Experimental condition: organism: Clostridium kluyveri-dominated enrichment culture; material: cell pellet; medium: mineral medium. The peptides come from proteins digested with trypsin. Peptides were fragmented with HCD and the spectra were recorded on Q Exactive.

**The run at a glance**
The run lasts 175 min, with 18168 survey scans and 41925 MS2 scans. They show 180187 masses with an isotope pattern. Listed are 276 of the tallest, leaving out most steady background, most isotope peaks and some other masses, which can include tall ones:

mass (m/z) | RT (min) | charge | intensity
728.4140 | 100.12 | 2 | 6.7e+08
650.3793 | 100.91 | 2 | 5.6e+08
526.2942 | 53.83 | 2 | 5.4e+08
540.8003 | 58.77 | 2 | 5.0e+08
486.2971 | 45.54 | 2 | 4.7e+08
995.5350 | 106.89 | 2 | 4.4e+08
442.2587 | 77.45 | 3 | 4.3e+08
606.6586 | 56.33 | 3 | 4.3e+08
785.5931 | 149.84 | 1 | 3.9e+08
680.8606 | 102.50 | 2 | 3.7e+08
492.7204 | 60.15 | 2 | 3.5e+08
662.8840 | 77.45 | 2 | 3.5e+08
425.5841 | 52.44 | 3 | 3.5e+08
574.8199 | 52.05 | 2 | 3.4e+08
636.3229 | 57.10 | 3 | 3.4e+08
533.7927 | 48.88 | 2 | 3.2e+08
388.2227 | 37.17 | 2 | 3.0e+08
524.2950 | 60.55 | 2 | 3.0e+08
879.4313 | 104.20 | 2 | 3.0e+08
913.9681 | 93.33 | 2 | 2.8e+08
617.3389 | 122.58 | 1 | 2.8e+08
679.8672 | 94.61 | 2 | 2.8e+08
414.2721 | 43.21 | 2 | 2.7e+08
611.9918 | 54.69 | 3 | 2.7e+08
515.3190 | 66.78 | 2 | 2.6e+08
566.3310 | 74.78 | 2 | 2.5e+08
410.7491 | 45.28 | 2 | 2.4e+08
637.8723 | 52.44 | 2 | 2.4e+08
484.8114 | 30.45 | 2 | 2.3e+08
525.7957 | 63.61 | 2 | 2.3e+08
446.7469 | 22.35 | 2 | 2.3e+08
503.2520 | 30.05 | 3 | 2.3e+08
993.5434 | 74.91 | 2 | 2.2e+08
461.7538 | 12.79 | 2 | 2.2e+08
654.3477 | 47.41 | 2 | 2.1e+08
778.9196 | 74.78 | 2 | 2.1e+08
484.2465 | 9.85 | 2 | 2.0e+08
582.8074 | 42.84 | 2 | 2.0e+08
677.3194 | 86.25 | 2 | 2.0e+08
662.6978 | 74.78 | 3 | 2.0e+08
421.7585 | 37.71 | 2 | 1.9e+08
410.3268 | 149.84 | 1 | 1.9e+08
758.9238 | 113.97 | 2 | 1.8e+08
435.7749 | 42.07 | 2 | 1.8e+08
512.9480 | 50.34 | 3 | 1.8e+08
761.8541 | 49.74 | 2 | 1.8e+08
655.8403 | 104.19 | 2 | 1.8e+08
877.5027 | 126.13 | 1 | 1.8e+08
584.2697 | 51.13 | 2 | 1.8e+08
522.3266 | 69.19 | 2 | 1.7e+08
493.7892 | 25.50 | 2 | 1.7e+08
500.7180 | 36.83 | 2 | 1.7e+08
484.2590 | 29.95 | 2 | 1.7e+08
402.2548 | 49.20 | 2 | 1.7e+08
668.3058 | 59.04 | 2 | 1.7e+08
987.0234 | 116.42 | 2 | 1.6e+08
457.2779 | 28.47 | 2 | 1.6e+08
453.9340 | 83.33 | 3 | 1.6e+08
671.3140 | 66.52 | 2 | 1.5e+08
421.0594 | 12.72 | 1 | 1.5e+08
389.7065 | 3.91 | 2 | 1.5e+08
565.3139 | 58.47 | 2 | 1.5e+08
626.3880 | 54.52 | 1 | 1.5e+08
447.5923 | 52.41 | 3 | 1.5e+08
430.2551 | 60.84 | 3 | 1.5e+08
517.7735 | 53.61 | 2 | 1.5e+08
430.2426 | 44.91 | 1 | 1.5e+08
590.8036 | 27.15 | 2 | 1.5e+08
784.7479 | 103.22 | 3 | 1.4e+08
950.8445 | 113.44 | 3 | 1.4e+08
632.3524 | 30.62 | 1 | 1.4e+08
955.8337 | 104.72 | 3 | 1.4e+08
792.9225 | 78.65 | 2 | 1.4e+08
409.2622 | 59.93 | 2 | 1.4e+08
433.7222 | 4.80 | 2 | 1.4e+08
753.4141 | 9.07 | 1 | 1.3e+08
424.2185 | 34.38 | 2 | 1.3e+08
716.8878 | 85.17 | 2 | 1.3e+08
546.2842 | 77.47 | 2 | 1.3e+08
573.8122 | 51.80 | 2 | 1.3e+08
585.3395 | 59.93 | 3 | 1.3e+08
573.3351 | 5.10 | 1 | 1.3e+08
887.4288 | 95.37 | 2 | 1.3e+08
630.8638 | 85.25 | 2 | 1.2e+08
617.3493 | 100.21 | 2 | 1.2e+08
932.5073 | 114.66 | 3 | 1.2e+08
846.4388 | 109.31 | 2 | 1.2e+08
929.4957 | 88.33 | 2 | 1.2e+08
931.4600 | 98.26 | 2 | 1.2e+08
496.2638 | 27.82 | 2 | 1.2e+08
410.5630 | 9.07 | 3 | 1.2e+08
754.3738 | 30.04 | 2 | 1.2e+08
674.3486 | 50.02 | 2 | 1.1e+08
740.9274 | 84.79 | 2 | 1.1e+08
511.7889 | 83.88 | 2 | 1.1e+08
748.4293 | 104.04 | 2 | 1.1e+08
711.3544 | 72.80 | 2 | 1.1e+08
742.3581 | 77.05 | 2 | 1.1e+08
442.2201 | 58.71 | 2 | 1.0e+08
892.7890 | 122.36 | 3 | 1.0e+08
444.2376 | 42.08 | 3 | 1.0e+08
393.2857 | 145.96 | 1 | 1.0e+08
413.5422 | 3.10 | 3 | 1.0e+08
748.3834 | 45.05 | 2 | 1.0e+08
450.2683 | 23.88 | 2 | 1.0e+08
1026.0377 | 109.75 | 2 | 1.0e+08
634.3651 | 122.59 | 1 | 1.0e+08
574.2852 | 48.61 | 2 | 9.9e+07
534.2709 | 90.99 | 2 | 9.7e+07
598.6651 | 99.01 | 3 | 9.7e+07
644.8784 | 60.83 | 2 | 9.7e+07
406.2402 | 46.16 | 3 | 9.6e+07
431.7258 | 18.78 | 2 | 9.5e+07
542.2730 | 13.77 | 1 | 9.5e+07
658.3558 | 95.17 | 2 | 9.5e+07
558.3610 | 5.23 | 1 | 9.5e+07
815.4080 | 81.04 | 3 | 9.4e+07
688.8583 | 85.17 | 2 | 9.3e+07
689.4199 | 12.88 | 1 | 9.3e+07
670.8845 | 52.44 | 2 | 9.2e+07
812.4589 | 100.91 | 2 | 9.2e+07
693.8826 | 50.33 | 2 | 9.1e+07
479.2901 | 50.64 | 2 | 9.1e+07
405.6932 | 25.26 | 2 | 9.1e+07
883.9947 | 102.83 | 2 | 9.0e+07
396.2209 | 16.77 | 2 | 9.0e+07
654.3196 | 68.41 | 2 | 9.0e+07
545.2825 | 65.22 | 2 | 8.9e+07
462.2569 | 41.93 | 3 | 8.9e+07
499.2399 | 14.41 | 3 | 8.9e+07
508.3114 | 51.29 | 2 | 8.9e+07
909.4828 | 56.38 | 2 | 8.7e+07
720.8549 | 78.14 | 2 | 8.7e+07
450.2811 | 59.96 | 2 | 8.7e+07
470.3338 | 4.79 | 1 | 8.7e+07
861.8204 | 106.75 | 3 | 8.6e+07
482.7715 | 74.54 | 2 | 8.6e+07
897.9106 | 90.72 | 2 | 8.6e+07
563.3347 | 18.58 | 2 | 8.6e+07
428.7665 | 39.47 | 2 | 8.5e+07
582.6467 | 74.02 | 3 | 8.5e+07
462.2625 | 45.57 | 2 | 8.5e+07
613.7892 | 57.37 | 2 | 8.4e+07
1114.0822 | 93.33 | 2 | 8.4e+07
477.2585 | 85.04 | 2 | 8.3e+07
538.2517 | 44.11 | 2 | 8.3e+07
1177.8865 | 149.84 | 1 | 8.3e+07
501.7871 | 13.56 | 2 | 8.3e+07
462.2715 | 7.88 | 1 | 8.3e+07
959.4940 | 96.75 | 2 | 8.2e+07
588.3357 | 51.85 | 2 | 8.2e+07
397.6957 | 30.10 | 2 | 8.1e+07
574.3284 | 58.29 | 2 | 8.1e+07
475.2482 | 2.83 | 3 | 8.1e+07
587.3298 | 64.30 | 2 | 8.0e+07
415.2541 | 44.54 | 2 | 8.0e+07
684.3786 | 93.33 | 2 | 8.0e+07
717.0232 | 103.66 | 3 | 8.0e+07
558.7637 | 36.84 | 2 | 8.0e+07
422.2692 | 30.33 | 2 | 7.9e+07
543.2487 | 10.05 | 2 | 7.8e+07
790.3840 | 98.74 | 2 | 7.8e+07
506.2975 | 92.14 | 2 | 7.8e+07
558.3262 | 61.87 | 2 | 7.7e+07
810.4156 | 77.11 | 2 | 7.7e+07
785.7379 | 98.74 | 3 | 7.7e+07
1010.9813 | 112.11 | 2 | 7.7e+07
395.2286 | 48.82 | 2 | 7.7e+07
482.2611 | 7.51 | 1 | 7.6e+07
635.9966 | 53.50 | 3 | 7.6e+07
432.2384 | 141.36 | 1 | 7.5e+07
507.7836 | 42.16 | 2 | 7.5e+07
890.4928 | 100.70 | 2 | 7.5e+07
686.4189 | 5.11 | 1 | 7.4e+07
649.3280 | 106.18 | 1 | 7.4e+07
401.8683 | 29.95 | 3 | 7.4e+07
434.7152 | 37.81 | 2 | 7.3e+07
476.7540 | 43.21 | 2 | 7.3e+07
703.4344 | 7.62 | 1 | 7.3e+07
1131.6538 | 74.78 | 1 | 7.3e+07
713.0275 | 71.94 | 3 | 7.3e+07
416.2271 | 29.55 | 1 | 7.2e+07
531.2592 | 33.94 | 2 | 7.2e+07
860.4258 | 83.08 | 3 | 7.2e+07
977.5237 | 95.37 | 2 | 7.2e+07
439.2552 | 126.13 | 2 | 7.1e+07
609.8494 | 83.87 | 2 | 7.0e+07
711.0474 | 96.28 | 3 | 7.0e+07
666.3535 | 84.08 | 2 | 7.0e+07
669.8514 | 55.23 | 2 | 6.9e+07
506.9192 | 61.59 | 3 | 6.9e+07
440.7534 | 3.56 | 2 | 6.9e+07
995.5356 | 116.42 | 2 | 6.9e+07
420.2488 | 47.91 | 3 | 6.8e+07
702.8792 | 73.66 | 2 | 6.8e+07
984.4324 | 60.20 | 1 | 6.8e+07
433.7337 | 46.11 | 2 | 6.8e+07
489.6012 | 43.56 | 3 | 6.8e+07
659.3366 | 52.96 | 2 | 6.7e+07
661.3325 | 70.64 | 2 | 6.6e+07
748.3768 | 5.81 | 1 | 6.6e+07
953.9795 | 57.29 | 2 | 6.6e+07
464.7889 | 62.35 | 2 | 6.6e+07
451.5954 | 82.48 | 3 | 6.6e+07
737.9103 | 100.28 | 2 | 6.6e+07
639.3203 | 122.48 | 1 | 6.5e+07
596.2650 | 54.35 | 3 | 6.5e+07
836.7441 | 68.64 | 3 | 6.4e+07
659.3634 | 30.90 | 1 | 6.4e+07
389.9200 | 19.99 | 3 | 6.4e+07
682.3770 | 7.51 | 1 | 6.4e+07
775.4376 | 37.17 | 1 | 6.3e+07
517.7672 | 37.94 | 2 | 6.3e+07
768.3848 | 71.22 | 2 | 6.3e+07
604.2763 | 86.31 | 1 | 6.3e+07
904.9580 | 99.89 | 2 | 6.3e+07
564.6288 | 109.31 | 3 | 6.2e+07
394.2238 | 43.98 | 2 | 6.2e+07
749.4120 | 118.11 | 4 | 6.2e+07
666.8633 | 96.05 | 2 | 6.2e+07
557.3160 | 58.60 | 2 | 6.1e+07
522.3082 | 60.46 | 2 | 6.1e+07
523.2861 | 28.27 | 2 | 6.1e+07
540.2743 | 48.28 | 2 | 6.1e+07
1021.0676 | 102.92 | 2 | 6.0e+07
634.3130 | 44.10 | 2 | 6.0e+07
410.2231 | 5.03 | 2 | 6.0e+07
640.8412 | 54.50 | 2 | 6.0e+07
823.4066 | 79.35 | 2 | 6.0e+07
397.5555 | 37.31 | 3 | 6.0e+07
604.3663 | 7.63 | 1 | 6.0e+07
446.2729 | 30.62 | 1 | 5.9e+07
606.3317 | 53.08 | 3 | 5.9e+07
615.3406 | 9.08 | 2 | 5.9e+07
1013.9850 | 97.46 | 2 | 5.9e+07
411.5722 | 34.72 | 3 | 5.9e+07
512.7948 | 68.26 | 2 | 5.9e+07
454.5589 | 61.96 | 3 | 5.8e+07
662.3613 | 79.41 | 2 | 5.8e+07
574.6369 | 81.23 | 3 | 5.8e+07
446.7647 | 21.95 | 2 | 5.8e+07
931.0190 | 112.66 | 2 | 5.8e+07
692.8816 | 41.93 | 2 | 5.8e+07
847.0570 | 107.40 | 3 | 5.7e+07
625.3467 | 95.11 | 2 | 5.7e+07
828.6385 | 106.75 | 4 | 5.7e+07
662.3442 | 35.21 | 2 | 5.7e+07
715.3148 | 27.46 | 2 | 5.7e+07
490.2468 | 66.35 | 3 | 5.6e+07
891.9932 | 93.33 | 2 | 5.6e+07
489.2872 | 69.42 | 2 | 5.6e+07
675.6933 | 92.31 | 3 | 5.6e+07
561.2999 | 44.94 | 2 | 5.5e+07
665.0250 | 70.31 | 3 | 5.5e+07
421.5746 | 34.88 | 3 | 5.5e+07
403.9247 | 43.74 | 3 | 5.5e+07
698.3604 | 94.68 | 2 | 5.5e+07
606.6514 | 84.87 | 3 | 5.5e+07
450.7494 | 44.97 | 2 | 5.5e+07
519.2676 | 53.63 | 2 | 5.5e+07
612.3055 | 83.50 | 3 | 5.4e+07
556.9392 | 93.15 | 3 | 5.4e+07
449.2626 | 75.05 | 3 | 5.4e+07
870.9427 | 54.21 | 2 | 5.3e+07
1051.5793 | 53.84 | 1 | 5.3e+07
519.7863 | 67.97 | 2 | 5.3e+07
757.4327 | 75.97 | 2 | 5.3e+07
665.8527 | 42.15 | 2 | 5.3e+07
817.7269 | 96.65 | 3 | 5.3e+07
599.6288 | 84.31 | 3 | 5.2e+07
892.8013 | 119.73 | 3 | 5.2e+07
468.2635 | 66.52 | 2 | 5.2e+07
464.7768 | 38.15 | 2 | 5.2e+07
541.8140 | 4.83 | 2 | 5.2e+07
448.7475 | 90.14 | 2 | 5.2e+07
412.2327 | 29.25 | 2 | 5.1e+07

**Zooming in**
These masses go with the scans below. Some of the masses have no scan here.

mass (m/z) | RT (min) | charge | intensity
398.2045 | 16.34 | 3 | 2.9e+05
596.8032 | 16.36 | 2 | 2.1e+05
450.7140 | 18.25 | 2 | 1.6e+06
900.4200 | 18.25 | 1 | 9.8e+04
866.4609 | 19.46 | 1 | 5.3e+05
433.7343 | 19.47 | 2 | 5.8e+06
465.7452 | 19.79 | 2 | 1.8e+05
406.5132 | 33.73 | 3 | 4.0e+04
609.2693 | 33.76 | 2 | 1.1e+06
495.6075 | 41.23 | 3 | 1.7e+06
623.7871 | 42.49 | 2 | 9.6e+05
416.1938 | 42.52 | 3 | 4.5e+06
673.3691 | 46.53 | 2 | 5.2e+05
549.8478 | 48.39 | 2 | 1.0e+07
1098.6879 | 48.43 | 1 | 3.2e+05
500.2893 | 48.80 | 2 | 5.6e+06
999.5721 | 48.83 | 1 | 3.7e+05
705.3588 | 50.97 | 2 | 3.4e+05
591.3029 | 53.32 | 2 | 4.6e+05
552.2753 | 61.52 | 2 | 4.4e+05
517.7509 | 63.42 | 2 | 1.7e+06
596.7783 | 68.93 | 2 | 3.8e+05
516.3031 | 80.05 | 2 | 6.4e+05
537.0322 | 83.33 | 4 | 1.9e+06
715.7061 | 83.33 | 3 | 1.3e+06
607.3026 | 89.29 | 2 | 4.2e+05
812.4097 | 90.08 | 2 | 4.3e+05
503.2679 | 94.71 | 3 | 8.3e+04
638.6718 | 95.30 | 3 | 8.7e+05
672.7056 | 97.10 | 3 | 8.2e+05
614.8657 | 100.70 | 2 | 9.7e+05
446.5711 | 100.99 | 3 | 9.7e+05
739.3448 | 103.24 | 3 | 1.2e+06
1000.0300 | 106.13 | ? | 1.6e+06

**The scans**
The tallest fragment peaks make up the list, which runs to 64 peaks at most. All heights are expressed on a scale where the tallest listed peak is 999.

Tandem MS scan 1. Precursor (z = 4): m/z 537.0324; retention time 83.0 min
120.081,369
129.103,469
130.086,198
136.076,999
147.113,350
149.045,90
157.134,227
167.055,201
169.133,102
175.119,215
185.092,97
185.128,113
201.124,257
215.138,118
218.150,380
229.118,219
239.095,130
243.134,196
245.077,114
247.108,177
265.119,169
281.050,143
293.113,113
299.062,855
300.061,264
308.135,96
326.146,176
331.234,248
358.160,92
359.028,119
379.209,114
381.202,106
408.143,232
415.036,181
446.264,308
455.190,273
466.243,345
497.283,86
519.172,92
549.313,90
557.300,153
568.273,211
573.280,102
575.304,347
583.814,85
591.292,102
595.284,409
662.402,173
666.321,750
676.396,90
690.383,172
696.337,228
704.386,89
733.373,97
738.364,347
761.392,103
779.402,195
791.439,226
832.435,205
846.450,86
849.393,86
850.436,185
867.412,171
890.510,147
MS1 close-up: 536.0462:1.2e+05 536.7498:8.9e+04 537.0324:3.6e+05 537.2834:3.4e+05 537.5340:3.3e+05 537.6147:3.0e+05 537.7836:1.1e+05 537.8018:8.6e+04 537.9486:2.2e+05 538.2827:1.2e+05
Putative peptide: TSHEIQKIEVLEYEDLAK
Probability correct: 99%
Labelled peaks: 129.103 is y1-H2O | 130.086 is y1-NH3 | 136.076 is imm. Y | 147.113 is y1 | 201.124 is y2-NH3 | 218.150 is y2 | 308.135 is b3-H2O | 326.146 is b3 | 331.234 is y3 | 358.160 is int. EDL | 408.143 is int. YED | 446.264 is y4 | 455.190 is b4 | 557.300 is y5-H2O | 568.273 is b5 | 575.304 is y5 | 696.337 is b6 | 704.386 is b12^2+ | 738.364 is y6 | 849.393 is y7-H2O | 850.436 is b14^2+ | 867.412 is y7

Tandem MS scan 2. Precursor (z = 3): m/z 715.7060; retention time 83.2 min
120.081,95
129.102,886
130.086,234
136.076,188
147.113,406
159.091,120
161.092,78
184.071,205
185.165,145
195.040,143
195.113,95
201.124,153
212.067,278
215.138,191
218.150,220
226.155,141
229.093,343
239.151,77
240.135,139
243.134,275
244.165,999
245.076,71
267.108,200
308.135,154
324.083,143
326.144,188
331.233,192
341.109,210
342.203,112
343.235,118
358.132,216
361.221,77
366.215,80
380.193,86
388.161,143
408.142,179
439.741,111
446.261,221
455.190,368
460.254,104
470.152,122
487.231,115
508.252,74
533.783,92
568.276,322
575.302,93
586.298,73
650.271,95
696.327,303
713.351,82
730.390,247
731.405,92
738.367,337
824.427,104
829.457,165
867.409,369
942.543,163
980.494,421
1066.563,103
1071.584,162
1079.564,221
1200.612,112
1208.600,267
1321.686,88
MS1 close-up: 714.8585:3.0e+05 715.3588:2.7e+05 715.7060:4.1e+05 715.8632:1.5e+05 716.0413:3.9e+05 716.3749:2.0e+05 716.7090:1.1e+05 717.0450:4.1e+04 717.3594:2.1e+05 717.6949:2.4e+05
Same neutral mass as scan 1, in a different charge state and at about the same time. Recurring here: scan 1's b6, y1, y2, y3, y4, y5, y6 and y7.
Putative peptide: TSHEIQKIEVLEYEDLAK
Probability correct: 99%
Labelled peaks: 129.102 is y1-H2O | 130.086 is y1-NH3 | 136.076 is imm. Y | 147.113 is y1 | 161.092 is a2 | 201.124 is y2-NH3 | 215.138 is int. EI-CO | 218.150 is y2 | 243.134 is int. EI | 245.076 is int. ED | 267.108 is int. HE | 308.135 is b3-H2O | 326.144 is b3 | 331.233 is y3 | 342.203 is int. IEV | 380.193 is int. HEI | 408.142 is int. YED | 446.261 is y4 | 455.190 is b4 | 460.254 is b8-H2O^2+ | 508.252 is int. HEIQ | 533.783 is b9^2+ | 568.276 is b5 | 575.302 is y5 | 696.327 is b6 | 738.367 is y6 | 824.427 is b7 | 867.409 is y7 | 980.494 is y8 | 1066.563 is b9 | 1079.564 is y9 | 1208.600 is y10 | 1321.686 is y11

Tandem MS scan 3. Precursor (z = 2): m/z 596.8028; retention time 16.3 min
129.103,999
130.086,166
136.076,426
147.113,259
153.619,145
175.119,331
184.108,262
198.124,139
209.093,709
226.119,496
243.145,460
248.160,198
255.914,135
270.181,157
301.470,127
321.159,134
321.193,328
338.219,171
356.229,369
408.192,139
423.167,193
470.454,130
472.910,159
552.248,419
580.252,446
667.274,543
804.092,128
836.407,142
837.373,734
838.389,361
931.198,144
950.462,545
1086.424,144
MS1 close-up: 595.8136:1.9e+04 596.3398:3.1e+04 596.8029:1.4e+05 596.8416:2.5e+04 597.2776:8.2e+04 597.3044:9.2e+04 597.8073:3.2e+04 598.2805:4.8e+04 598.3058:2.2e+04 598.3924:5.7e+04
Putative peptide: NKLGLN[Deamidated]GSC[Carbamidomethyl]TK
Probability correct: 99%
Labelled peaks: 129.103 is y1-H2O | 130.086 is y1-NH3 | 147.113 is y1 | 226.119 is b2-NH3 | 243.145 is b2 | 248.160 is y2 | 338.219 is b3-H2O | 356.229 is b3 | 408.192 is y3 | 552.248 is y5 | 667.274 is y6 | 837.373 is y8 | 950.462 is y9

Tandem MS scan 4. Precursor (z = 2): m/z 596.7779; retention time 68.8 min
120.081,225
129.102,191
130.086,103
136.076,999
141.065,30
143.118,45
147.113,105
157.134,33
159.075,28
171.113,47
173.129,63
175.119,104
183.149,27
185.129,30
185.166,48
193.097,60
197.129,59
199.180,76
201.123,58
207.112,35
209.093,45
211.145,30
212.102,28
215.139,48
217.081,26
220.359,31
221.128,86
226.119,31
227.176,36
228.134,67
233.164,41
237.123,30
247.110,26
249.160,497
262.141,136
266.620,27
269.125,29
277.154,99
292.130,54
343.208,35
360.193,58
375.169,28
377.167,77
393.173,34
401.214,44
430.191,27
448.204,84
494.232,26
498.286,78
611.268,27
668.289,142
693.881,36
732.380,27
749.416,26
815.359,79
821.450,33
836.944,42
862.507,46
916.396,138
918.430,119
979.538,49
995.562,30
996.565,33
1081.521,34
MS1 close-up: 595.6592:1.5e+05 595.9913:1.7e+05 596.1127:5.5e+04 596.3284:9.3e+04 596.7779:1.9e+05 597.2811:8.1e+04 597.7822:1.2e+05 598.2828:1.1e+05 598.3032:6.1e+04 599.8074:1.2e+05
Putative peptide: YLTFGYADDK
Probability correct: 99%
Labelled peaks: 120.081 is imm. F | 129.102 is y1-H2O | 130.086 is y1-NH3 | 136.076 is imm. Y | 147.113 is y1 | 197.129 is int. LT-H2O | 215.139 is int. LT | 249.160 is a2 | 262.141 is y2 | 277.154 is b2 | 292.130 is int. GYA | 360.193 is b3-H2O | 377.167 is y3 | 430.191 is y4-H2O | 448.204 is y4 | 611.268 is y5 | 668.289 is y6 | 815.359 is y7 | 916.396 is y8

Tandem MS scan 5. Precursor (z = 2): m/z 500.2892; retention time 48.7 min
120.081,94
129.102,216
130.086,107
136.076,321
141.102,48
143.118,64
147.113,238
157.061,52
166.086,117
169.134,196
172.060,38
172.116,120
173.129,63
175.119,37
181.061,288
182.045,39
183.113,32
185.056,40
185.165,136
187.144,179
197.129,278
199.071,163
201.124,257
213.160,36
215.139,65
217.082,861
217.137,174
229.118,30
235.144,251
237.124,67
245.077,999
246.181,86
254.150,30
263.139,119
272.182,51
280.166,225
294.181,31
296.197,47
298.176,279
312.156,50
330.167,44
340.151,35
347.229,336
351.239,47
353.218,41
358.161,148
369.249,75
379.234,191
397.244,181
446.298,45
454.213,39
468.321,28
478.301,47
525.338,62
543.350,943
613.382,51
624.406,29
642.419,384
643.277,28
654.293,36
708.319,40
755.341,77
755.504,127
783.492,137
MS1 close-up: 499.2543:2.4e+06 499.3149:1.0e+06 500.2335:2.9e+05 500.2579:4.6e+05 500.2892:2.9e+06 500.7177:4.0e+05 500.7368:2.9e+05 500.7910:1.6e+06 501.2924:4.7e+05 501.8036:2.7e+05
Putative peptide: DEIVPVTVK
Probability correct: 99%
Labelled peaks: 129.102 is y1-H2O | 130.086 is y1-NH3 | 147.113 is y1 | 169.134 is int. VP-CO | 173.129 is int. VT-CO | 183.113 is int. VT-H2O | 185.165 is int. IV-CO | 197.129 is int. VP | 201.124 is int. VT | 213.160 is int. IV | 215.139 is y4-NH3^2+ | 217.082 is a2 | 245.077 is b2 | 246.181 is y2 | 272.182 is y5^2+ | 280.166 is int. PVT-H2O | 296.197 is int. VPV | 298.176 is int. PVT | 330.167 is a3 | 340.151 is b3-H2O | 347.229 is y3 | 358.161 is b3 | 369.249 is y7-H2O^2+ | 397.244 is int. VPVT | 446.298 is y4 | 525.338 is y5-H2O | 543.350 is y5 | 624.406 is y6-H2O | 642.419 is y6 | 755.504 is y7

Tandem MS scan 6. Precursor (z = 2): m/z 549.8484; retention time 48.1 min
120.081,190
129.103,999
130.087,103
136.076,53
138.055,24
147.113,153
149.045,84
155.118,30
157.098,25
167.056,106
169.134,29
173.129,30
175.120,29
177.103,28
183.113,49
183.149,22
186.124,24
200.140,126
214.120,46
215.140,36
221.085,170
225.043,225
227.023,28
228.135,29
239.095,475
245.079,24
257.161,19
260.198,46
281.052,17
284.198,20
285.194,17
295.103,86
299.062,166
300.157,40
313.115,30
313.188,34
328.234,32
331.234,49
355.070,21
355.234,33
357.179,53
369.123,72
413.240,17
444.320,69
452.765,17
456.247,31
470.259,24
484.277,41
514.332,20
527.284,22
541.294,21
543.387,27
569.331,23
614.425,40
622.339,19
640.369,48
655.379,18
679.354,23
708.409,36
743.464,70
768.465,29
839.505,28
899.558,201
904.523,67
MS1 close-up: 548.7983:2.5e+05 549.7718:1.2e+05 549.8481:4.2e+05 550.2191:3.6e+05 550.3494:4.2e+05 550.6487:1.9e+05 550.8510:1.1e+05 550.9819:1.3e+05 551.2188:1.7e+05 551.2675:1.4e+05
Putative peptide: AKGVEAVLAIK
Probability correct: 99%
Labelled peaks: 129.103 is y1-H2O | 130.087 is y1-NH3 | 147.113 is y1 | 183.113 is b2-NH3 | 200.140 is b2 | 257.161 is b3 | 260.198 is y2 | 284.198 is int. AVL | 285.194 is int. KGV | 300.157 is int. VEA | 331.234 is y3 | 355.234 is int. AVLA | 357.179 is int. GVEA | 413.240 is int. EAVL | 444.320 is y4 | 514.332 is y10^2+ | 543.387 is y5 | 614.425 is y6 | 655.379 is b7 | 743.464 is y7 | 768.465 is b8 | 839.505 is b9 | 899.558 is y9

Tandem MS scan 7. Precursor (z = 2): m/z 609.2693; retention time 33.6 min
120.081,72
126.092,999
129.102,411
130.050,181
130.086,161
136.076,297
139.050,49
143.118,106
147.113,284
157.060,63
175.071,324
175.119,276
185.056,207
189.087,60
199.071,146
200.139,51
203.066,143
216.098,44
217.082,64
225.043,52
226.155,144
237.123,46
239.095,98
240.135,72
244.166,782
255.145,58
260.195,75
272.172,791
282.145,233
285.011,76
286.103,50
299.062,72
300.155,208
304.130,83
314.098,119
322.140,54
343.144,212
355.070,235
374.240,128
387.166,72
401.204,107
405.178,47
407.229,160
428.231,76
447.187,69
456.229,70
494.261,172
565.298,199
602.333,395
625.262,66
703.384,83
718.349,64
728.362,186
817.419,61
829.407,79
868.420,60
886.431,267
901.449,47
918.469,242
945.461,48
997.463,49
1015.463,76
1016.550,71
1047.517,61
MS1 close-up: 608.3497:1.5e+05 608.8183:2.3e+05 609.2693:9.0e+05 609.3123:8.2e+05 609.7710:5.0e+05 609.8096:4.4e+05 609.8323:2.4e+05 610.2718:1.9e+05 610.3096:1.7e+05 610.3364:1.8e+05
Putative peptide: DSEGTYASYPK
Probability correct: 99%
Labelled peaks: 129.102 is y1-H2O | 130.086 is y1-NH3 | 136.076 is imm. Y | 147.113 is y1 | 175.071 is a2 | 185.056 is b2-H2O | 203.066 is b2 | 226.155 is y2-H2O | 244.166 is y2 | 304.130 is int. GTY-H2O | 314.098 is b3-H2O | 322.140 is int. GTY | 407.229 is y3 | 494.261 is y4 | 565.298 is y5 | 728.362 is y6 | 829.407 is y7 | 868.420 is y8-H2O | 886.431 is y8 | 997.463 is y9-H2O

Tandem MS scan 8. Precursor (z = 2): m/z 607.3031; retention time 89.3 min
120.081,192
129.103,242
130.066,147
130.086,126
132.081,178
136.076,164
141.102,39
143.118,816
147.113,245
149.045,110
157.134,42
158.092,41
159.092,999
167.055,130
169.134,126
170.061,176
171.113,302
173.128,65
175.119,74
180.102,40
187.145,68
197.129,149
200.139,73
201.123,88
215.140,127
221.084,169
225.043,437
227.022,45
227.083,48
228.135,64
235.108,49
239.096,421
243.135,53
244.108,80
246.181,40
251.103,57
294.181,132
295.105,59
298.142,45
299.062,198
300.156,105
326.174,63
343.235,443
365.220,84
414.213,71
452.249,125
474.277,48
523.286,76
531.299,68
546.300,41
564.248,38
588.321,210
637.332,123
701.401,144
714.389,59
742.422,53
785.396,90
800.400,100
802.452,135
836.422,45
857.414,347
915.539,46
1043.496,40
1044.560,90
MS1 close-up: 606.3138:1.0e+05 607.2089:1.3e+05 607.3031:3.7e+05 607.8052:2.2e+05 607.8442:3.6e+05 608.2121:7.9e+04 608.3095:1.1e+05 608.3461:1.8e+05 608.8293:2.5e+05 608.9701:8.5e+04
Putative peptide: GLWGYNASAFK
Probability correct: 99%
Labelled peaks: 120.081 is imm. F | 129.103 is y1-H2O | 130.086 is y1-NH3 | 136.076 is imm. Y | 143.118 is a2 | 147.113 is y1 | 159.092 is imm. W | 171.113 is b2 | 244.108 is int. WG | 294.181 is y2 | 365.220 is y3 | 414.213 is b4 | 452.249 is y4 | 523.286 is y5 | 637.332 is y6 | 800.400 is y7 | 857.414 is y8 | 1043.496 is y9

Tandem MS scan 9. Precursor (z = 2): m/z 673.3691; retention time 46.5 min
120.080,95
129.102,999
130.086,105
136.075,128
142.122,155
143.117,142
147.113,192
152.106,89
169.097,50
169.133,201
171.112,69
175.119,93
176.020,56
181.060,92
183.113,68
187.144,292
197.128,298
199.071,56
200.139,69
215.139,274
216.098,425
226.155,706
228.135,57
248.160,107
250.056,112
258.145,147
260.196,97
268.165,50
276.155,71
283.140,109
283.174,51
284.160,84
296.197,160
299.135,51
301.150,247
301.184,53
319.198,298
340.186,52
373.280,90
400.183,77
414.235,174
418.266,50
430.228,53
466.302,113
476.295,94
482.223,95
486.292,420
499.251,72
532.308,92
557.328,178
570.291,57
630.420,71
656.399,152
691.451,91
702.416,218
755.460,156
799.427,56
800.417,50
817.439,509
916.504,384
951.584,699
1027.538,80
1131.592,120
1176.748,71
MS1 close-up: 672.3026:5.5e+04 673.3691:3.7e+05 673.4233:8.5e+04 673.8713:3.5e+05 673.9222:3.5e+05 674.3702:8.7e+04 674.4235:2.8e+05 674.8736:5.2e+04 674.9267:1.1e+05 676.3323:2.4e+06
Putative peptide: LTSQVN[Deamidated]GLNVATK
Probability correct: 99%
Labelled peaks: 129.102 is y1-H2O | 130.086 is y1-NH3 | 147.113 is y1 | 187.144 is a2 | 197.128 is b2-H2O | 215.139 is b2 | 248.160 is y2 | 284.160 is b3-H2O | 301.184 is y3-H2O | 319.198 is y3 | 400.183 is int. QVN[Deamidated]G | 418.266 is y4 | 430.228 is b4 | 532.308 is y5 | 702.416 is y7 | 799.427 is y8-H2O | 800.417 is y8-NH3 | 817.439 is y8 | 916.504 is y9 | 1027.538 is b10 | 1131.592 is y11

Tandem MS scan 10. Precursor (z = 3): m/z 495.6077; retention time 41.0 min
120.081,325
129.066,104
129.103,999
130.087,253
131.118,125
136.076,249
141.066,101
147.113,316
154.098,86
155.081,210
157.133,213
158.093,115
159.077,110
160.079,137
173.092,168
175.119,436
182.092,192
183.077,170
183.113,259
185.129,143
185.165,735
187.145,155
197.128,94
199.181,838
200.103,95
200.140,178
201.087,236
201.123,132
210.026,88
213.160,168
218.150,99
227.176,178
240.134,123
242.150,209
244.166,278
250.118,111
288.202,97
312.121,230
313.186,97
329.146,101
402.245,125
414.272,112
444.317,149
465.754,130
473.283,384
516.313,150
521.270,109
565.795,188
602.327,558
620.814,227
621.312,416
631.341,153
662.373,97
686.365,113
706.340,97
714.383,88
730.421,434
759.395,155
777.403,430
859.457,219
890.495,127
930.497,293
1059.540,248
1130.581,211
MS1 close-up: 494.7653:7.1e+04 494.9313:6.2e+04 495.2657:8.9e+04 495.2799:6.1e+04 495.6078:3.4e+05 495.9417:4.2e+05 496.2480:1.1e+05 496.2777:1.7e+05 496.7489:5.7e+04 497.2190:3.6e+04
Putative peptide: ILQAEAEKEANIR
Probability correct: 99%
Labelled peaks: 158.093 is y1-NH3 | 175.119 is y1 | 199.181 is a2 | 227.176 is b2 | 288.202 is y2 | 313.186 is int. LQA | 329.146 is int. QAE | 402.245 is y3 | 465.754 is y8^2+ | 473.283 is y4 | 521.270 is y9-H2O^2+ | 565.795 is y10^2+ | 602.327 is y5 | 620.814 is y11-H2O^2+ | 621.312 is y11-NH3^2+ | 686.365 is y12^2+ | 730.421 is y6 | 859.457 is y7 | 930.497 is y8 | 1059.540 is y9 | 1130.581 is y10

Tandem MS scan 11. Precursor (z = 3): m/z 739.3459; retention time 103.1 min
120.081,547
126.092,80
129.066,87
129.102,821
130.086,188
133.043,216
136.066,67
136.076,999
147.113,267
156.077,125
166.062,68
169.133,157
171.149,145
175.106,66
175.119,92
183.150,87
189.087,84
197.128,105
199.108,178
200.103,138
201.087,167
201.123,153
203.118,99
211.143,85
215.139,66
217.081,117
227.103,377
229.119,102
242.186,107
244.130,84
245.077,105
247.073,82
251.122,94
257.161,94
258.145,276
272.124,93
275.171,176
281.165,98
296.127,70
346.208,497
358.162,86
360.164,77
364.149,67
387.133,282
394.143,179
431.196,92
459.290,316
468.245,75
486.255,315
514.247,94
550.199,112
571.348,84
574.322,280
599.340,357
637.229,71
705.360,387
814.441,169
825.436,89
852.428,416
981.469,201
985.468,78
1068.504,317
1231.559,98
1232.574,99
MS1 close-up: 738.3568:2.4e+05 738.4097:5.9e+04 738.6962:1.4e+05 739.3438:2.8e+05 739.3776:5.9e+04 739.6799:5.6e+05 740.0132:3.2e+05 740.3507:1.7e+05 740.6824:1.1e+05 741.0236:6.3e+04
Putative peptide: LKEDLPEC[Carbamidomethyl]YSEFMDIAQK
Probability correct: 99%
Labelled peaks: 120.081 is imm. F | 129.102 is y1-H2O | 130.086 is y1-NH3 | 133.043 is imm. C(cam) | 136.076 is imm. Y | 147.113 is y1 | 183.150 is int. LP-CO | 189.087 is int. SE-CO | 199.108 is int. PE-CO | 200.103 is int. AQ | 201.123 is int. DL-CO | 211.143 is int. LP | 217.081 is int. SE | 227.103 is int. PE | 229.119 is int. DL | 242.186 is b2 | 245.077 is int. ED | 247.073 is int. MD | 257.161 is y2-H2O | 258.145 is y2-NH3 | 275.171 is y2 | 346.208 is y3 | 358.162 is int. EDL | 364.149 is int. SEF | 387.133 is int. PEC[Carbamidomethyl] | 394.143 is int. FMD | 431.196 is int. MDIA | 459.290 is y4 | 468.245 is b4-H2O | 486.255 is b4 | 550.199 is int. PEC[Carbamidomethyl]Y | 571.348 is a5 | 574.322 is y5 | 599.340 is b5 | 637.229 is int. PEC[Carbamidomethyl]YS | 705.360 is y6 | 825.436 is b7 | 852.428 is y7 | 981.469 is y8 | 985.468 is b8 | 1068.504 is y9 | 1231.559 is y10

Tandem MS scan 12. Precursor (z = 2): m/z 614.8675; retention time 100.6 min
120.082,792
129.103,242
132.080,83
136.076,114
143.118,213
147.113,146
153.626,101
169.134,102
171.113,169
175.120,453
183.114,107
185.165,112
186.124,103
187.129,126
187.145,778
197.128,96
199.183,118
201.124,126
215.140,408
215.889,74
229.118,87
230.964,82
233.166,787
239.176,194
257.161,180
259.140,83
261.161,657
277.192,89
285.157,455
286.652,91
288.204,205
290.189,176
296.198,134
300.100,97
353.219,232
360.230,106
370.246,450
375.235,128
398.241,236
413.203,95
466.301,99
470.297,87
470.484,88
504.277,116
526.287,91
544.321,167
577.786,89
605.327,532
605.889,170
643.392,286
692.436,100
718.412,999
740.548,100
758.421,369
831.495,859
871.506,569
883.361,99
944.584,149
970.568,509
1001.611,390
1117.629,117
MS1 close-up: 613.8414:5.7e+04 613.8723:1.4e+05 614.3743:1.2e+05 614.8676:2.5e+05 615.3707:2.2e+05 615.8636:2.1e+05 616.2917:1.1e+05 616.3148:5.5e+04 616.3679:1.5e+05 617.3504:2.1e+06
Putative peptide: GGIGLIITEVTR
Probability correct: 99%
Labelled peaks: 175.120 is y1 | 257.161 is a4 | 259.140 is y2-NH3 | 285.157 is b4 | 370.246 is a5 | 375.235 is y3 | 398.241 is b5 | 504.277 is y4 | 605.327 is y5 | 718.412 is y6 | 831.495 is y7 | 944.584 is y8 | 1001.611 is y9

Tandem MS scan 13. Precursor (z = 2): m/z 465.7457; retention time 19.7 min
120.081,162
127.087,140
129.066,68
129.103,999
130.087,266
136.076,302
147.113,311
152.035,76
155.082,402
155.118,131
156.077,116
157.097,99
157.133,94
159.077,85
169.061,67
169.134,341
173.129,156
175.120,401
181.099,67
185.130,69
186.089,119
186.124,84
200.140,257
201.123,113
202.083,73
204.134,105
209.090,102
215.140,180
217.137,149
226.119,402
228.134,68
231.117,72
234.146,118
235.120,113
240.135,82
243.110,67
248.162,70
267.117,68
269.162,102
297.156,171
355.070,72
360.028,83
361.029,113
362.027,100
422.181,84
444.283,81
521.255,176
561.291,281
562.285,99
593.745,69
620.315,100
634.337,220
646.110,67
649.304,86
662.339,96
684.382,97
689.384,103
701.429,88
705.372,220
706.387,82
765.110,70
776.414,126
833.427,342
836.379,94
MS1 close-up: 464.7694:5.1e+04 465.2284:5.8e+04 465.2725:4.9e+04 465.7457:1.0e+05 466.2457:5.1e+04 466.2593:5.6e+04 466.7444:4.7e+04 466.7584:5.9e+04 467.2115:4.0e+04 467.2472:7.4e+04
Putative peptide: PGAAIVSC[Carbamidomethyl]R
Probability correct: 99%
Labelled peaks: 127.087 is a2 | 155.082 is b2 | 175.120 is y1 | 226.119 is b3 | 269.162 is a4 | 297.156 is b4 | 422.181 is y3 | 521.255 is y4 | 634.337 is y5 | 705.372 is y6 | 776.414 is y7 | 833.427 is y8

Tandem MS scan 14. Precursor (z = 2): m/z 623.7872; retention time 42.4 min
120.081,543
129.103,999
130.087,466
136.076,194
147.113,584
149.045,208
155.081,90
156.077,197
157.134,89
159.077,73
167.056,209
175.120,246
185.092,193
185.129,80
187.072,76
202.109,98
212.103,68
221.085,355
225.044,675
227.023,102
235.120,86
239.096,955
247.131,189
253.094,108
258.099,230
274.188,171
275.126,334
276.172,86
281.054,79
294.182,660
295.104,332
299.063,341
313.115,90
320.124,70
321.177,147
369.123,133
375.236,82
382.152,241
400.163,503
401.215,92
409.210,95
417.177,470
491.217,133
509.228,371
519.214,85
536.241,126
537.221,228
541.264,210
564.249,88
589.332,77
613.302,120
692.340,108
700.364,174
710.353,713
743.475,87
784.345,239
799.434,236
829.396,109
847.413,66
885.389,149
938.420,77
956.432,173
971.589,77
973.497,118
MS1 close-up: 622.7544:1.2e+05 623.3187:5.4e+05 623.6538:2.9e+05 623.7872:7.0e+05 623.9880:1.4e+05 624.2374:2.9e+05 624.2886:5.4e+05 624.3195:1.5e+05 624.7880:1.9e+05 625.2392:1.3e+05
Putative peptide: FDHHPGFDFK
Probability correct: 99%
Labelled peaks: 120.081 is imm. F | 129.103 is y1-H2O | 130.087 is y1-NH3 | 147.113 is y1 | 276.172 is y2-H2O | 294.182 is y2 | 320.124 is int. GFD | 382.152 is b3-H2O | 400.163 is b3 | 409.210 is y3 | 417.177 is int. PGFD | 509.228 is a4 | 519.214 is b4-H2O | 537.221 is b4 | 564.249 is int. PGFDF | 613.302 is y5 | 692.340 is y6-H2O | 710.353 is y6 | 829.396 is y7-H2O | 847.413 is y7

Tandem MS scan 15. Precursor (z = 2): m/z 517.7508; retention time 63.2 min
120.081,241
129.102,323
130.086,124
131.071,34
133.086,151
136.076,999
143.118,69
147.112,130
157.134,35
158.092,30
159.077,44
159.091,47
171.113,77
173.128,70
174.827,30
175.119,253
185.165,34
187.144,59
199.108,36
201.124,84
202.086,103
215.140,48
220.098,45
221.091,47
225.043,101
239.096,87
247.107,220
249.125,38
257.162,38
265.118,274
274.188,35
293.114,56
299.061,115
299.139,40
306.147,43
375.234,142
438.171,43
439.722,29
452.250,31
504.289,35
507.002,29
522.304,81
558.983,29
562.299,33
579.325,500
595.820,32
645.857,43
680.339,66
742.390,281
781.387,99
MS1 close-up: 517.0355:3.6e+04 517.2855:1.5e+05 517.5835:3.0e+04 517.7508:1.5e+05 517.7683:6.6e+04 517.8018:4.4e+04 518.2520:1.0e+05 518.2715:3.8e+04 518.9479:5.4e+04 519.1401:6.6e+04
Putative peptide: EYYGFTVR
Probability correct: 99%
Labelled peaks: 120.081 is imm. F | 136.076 is imm. Y | 158.092 is y1-NH3 | 173.128 is int. TV-CO | 175.119 is y1 | 201.124 is int. TV | 221.091 is int. YG | 249.125 is int. FT | 257.162 is y2-NH3 | 265.118 is a2 | 274.188 is y2 | 293.114 is b2 | 306.147 is int. GFT | 375.234 is y3 | 438.171 is b3-H2O | 504.289 is y4-H2O | 522.304 is y4 | 562.299 is y5-NH3 | 579.325 is y5 | 742.390 is y6

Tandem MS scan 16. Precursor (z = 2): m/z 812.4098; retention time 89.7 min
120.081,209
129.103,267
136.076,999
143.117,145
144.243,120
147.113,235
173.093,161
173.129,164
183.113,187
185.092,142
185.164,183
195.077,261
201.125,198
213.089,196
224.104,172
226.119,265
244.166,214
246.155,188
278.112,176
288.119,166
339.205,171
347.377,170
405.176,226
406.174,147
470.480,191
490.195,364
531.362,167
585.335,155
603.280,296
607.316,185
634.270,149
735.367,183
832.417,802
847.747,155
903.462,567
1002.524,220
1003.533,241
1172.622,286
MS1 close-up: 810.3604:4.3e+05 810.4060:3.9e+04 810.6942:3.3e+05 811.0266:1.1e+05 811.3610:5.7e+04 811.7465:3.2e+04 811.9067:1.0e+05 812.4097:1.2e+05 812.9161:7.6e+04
Putative peptide: ETGYGLVAPQLSEMK selected as M+1
Probability correct: 99%
Labelled peaks: 129.103 is y1-H2O | 136.076 is imm. Y | 147.113 is y1 | 173.129 is int. LS-CO | 183.113 is int. LS-H2O | 201.125 is int. LS | 213.089 is b2-H2O | 226.119 is int. PQ | 278.112 is int. GYG | 288.119 is b3 | 339.205 is int. PQL | 490.195 is b5-H2O | 603.280 is b6-H2O | 607.316 is y5 | 735.367 is y6 | 832.417 is y7 | 903.462 is y8 | 1002.524 is y9 | 1003.533 is y9 isotope | 1172.622 is y11

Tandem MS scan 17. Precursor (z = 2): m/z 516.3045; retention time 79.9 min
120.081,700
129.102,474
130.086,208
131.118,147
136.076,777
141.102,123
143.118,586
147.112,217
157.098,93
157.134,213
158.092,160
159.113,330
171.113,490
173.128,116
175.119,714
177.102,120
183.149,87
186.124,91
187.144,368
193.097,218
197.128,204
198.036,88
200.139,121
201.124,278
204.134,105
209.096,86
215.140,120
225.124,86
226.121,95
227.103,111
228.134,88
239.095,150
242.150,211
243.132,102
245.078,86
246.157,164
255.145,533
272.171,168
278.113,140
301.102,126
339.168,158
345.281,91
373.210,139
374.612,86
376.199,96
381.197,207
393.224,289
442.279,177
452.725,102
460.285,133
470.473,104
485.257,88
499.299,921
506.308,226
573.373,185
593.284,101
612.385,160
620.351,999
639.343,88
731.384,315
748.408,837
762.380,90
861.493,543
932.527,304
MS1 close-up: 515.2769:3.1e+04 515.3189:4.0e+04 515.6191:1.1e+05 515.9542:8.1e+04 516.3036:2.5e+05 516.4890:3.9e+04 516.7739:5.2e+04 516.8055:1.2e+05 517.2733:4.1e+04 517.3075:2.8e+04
Putative peptide: VAIQNLFAR
Probability correct: 99%
Labelled peaks: 120.081 is imm. F | 143.118 is a2 | 158.092 is y1-NH3 | 171.113 is b2 | 175.119 is y1 | 200.139 is int. NL-CO | 228.134 is int. NL | 242.150 is int. IQ | 246.157 is y2 | 376.199 is y3-NH3 | 393.224 is y3 | 506.308 is y4 | 620.351 is y5 | 731.384 is y6-NH3 | 748.408 is y6 | 861.493 is y7 | 932.527 is y8

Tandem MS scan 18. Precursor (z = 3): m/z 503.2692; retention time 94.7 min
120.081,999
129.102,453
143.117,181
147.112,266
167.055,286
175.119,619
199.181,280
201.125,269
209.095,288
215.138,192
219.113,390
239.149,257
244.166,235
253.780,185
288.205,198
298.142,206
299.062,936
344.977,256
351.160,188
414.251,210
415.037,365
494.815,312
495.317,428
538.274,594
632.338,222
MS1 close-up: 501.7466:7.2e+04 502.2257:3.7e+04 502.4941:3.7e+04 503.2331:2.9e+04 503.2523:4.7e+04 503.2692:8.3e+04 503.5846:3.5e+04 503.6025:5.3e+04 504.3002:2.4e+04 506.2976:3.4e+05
Putative peptide: unidentified

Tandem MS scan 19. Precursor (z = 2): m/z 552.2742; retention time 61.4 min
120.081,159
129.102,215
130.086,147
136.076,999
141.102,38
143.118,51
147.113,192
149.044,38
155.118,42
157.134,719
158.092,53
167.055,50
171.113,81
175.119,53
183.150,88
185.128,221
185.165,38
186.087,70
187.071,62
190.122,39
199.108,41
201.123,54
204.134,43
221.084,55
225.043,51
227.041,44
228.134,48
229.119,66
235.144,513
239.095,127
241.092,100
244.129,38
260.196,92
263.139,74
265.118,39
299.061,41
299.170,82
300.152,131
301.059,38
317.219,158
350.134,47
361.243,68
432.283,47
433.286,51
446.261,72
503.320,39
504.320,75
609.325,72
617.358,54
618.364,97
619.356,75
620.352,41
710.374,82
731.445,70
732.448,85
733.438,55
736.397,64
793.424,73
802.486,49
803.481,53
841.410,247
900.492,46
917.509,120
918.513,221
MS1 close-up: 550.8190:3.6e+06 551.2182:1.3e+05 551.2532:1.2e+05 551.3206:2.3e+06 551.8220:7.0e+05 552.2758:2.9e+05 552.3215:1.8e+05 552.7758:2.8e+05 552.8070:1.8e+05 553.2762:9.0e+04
Putative peptide: YVMTYEGIK
Probability correct: 99%
Labelled peaks: 129.102 is y1-H2O | 130.086 is y1-NH3 | 136.076 is imm. Y | 147.113 is y1 | 235.144 is a2 | 260.196 is y2 | 263.139 is b2 | 317.219 is y3 | 350.134 is int. YEG | 446.261 is y4 | 609.325 is y5 | 710.374 is y6 | 841.410 is y7

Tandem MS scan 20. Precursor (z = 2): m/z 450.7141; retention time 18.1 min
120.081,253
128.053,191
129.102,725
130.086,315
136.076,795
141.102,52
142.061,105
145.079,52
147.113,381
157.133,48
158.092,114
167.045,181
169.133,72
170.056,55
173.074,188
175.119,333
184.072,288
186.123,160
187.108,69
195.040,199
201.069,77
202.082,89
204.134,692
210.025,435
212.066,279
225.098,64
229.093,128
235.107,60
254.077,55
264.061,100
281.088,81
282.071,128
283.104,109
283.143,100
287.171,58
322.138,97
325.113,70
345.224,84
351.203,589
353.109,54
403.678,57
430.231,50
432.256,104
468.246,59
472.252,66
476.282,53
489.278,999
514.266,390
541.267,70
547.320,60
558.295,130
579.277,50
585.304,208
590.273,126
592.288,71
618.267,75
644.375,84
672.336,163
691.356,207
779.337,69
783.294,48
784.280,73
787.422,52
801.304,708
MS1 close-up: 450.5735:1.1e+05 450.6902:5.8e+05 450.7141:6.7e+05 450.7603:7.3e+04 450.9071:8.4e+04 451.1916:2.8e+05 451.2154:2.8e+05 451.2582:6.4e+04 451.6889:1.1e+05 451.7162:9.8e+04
Putative peptide: NNSAYFGK
Probability correct: 99%
Labelled peaks: 120.081 is imm. F | 129.102 is y1-H2O | 130.086 is y1-NH3 | 136.076 is imm. Y | 147.113 is y1 | 186.123 is y2-H2O | 187.108 is y2-NH3 | 204.134 is y2 | 212.066 is b2-NH3 | 229.093 is b2 | 322.138 is int. SAY | 351.203 is y3 | 514.266 is y4 | 585.304 is y5 | 672.336 is y6

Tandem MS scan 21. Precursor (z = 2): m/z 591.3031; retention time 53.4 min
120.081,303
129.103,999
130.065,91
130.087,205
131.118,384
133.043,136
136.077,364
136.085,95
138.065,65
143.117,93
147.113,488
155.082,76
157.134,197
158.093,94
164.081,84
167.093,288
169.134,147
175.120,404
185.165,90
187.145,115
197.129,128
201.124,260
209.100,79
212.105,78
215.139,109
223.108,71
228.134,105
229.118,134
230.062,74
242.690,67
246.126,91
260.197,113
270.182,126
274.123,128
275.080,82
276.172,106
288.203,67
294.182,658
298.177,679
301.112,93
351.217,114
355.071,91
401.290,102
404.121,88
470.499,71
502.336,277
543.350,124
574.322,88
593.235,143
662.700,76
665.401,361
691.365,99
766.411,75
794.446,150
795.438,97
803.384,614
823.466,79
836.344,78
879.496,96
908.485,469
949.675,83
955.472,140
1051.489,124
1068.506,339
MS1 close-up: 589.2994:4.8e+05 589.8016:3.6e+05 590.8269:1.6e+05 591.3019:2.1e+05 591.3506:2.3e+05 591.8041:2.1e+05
Putative peptide: IC[Carbamidomethyl]NEYTLIR
Probability correct: 99%
Labelled peaks: 133.043 is imm. C(cam) | 136.077 is imm. Y | 158.093 is y1-NH3 | 175.120 is y1 | 246.126 is a2 | 274.123 is b2 | 288.203 is y2 | 401.290 is y3 | 502.336 is y4 | 665.401 is y5 | 794.446 is y6 | 908.485 is y7 | 1051.489 is y8-NH3 | 1068.506 is y8

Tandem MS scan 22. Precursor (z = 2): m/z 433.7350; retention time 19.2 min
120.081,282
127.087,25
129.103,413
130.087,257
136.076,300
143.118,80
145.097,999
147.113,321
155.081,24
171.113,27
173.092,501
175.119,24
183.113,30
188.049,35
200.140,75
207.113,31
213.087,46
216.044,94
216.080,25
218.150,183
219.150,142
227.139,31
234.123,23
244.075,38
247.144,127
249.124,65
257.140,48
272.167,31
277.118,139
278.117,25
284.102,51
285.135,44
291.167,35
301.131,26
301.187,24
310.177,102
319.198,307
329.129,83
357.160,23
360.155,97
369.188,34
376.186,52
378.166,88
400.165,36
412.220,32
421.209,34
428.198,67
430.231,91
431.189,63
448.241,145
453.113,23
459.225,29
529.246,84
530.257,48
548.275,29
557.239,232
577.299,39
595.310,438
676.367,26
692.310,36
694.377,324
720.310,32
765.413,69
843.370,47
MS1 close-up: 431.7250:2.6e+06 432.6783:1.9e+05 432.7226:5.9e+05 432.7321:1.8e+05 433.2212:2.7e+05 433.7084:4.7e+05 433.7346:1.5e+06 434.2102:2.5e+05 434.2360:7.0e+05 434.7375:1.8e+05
Putative peptide: TAVFETAK
Probability correct: 99%
Labelled peaks: 120.081 is imm. F | 129.103 is y1-H2O | 130.087 is y1-NH3 | 143.118 is int. AV-CO | 145.097 is a2 | 147.113 is y1 | 155.081 is b2-H2O | 171.113 is int. AV | 173.092 is b2 | 200.140 is y2-H2O | 218.150 is y2 | 219.150 is int. VF-CO | 247.144 is int. VF | 249.124 is int. FE-CO | 277.118 is int. FE | 301.187 is y3-H2O | 319.198 is y3 | 360.155 is int. FET-H2O | 376.186 is int. VFE | 378.166 is int. FET | 430.231 is y4-H2O | 448.241 is y4 | 530.257 is b5-H2O | 548.275 is b5 | 577.299 is y5-H2O | 595.310 is y5 | 676.367 is y6-H2O | 694.377 is y6 | 765.413 is y7

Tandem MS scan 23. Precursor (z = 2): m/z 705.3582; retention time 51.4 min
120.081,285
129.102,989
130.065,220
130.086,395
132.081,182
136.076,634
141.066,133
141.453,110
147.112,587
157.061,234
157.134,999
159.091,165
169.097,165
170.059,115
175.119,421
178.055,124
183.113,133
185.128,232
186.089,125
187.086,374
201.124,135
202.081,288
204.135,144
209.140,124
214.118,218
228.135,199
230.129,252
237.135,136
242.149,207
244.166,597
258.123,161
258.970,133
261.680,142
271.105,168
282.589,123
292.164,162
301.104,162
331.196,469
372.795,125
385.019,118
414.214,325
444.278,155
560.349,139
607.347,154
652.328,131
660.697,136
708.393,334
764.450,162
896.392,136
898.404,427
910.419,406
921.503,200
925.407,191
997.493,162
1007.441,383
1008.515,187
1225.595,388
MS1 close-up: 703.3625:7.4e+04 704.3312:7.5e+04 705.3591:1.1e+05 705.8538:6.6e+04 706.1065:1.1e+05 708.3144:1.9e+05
Putative peptide: AIGC[Carbamidomethyl]SNVTYISPK
Probability correct: 99%
Labelled peaks: 129.102 is y1-H2O | 130.086 is y1-NH3 | 136.076 is imm. Y | 147.112 is y1 | 157.134 is a2 | 185.128 is b2 | 242.149 is b3 | 244.166 is y2 | 331.196 is y3 | 444.278 is y4 | 607.347 is y5 | 708.393 is y6 | 921.503 is y8 | 1225.595 is y11

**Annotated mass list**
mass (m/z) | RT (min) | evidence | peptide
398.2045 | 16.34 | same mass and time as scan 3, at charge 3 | NKLGLN[Deamidated]GSC[Carbamidomethyl]TK
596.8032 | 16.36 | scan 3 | NKLGLN[Deamidated]GSC[Carbamidomethyl]TK
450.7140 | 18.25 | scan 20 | NNSAYFGK
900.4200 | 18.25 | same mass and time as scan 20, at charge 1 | NNSAYFGK
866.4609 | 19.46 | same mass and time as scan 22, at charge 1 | TAVFETAK
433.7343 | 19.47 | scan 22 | TAVFETAK
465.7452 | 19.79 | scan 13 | PGAAIVSC[Carbamidomethyl]R
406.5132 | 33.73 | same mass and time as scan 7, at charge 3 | DSEGTYASYPK
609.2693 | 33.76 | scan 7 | DSEGTYASYPK
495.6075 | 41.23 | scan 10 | ILQAEAEKEANIR
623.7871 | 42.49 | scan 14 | FDHHPGFDFK
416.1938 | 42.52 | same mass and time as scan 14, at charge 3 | FDHHPGFDFK
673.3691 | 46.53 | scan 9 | LTSQVN[Deamidated]GLNVATK
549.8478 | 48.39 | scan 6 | AKGVEAVLAIK
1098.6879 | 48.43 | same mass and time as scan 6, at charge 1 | AKGVEAVLAIK
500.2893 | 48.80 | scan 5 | DEIVPVTVK
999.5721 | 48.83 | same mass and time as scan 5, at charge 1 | DEIVPVTVK
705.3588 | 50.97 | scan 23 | AIGC[Carbamidomethyl]SNVTYISPK
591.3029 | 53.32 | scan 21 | IC[Carbamidomethyl]NEYTLIR
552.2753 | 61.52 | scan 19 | YVMTYEGIK
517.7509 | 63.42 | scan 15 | EYYGFTVR
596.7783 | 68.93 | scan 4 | YLTFGYADDK
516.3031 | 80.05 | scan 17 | VAIQNLFAR
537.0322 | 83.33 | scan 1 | TSHEIQKIEVLEYEDLAK
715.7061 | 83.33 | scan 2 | TSHEIQKIEVLEYEDLAK
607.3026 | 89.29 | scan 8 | GLWGYNASAFK
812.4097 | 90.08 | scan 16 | ETGYGLVAPQLSEMK selected as M+1
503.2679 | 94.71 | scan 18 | unknown
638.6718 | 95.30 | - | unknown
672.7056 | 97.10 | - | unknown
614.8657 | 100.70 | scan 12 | GGIGLIITEVTR
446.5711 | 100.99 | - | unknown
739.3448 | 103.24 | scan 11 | LKEDLPEC[Carbamidomethyl]YSEFMDIAQK
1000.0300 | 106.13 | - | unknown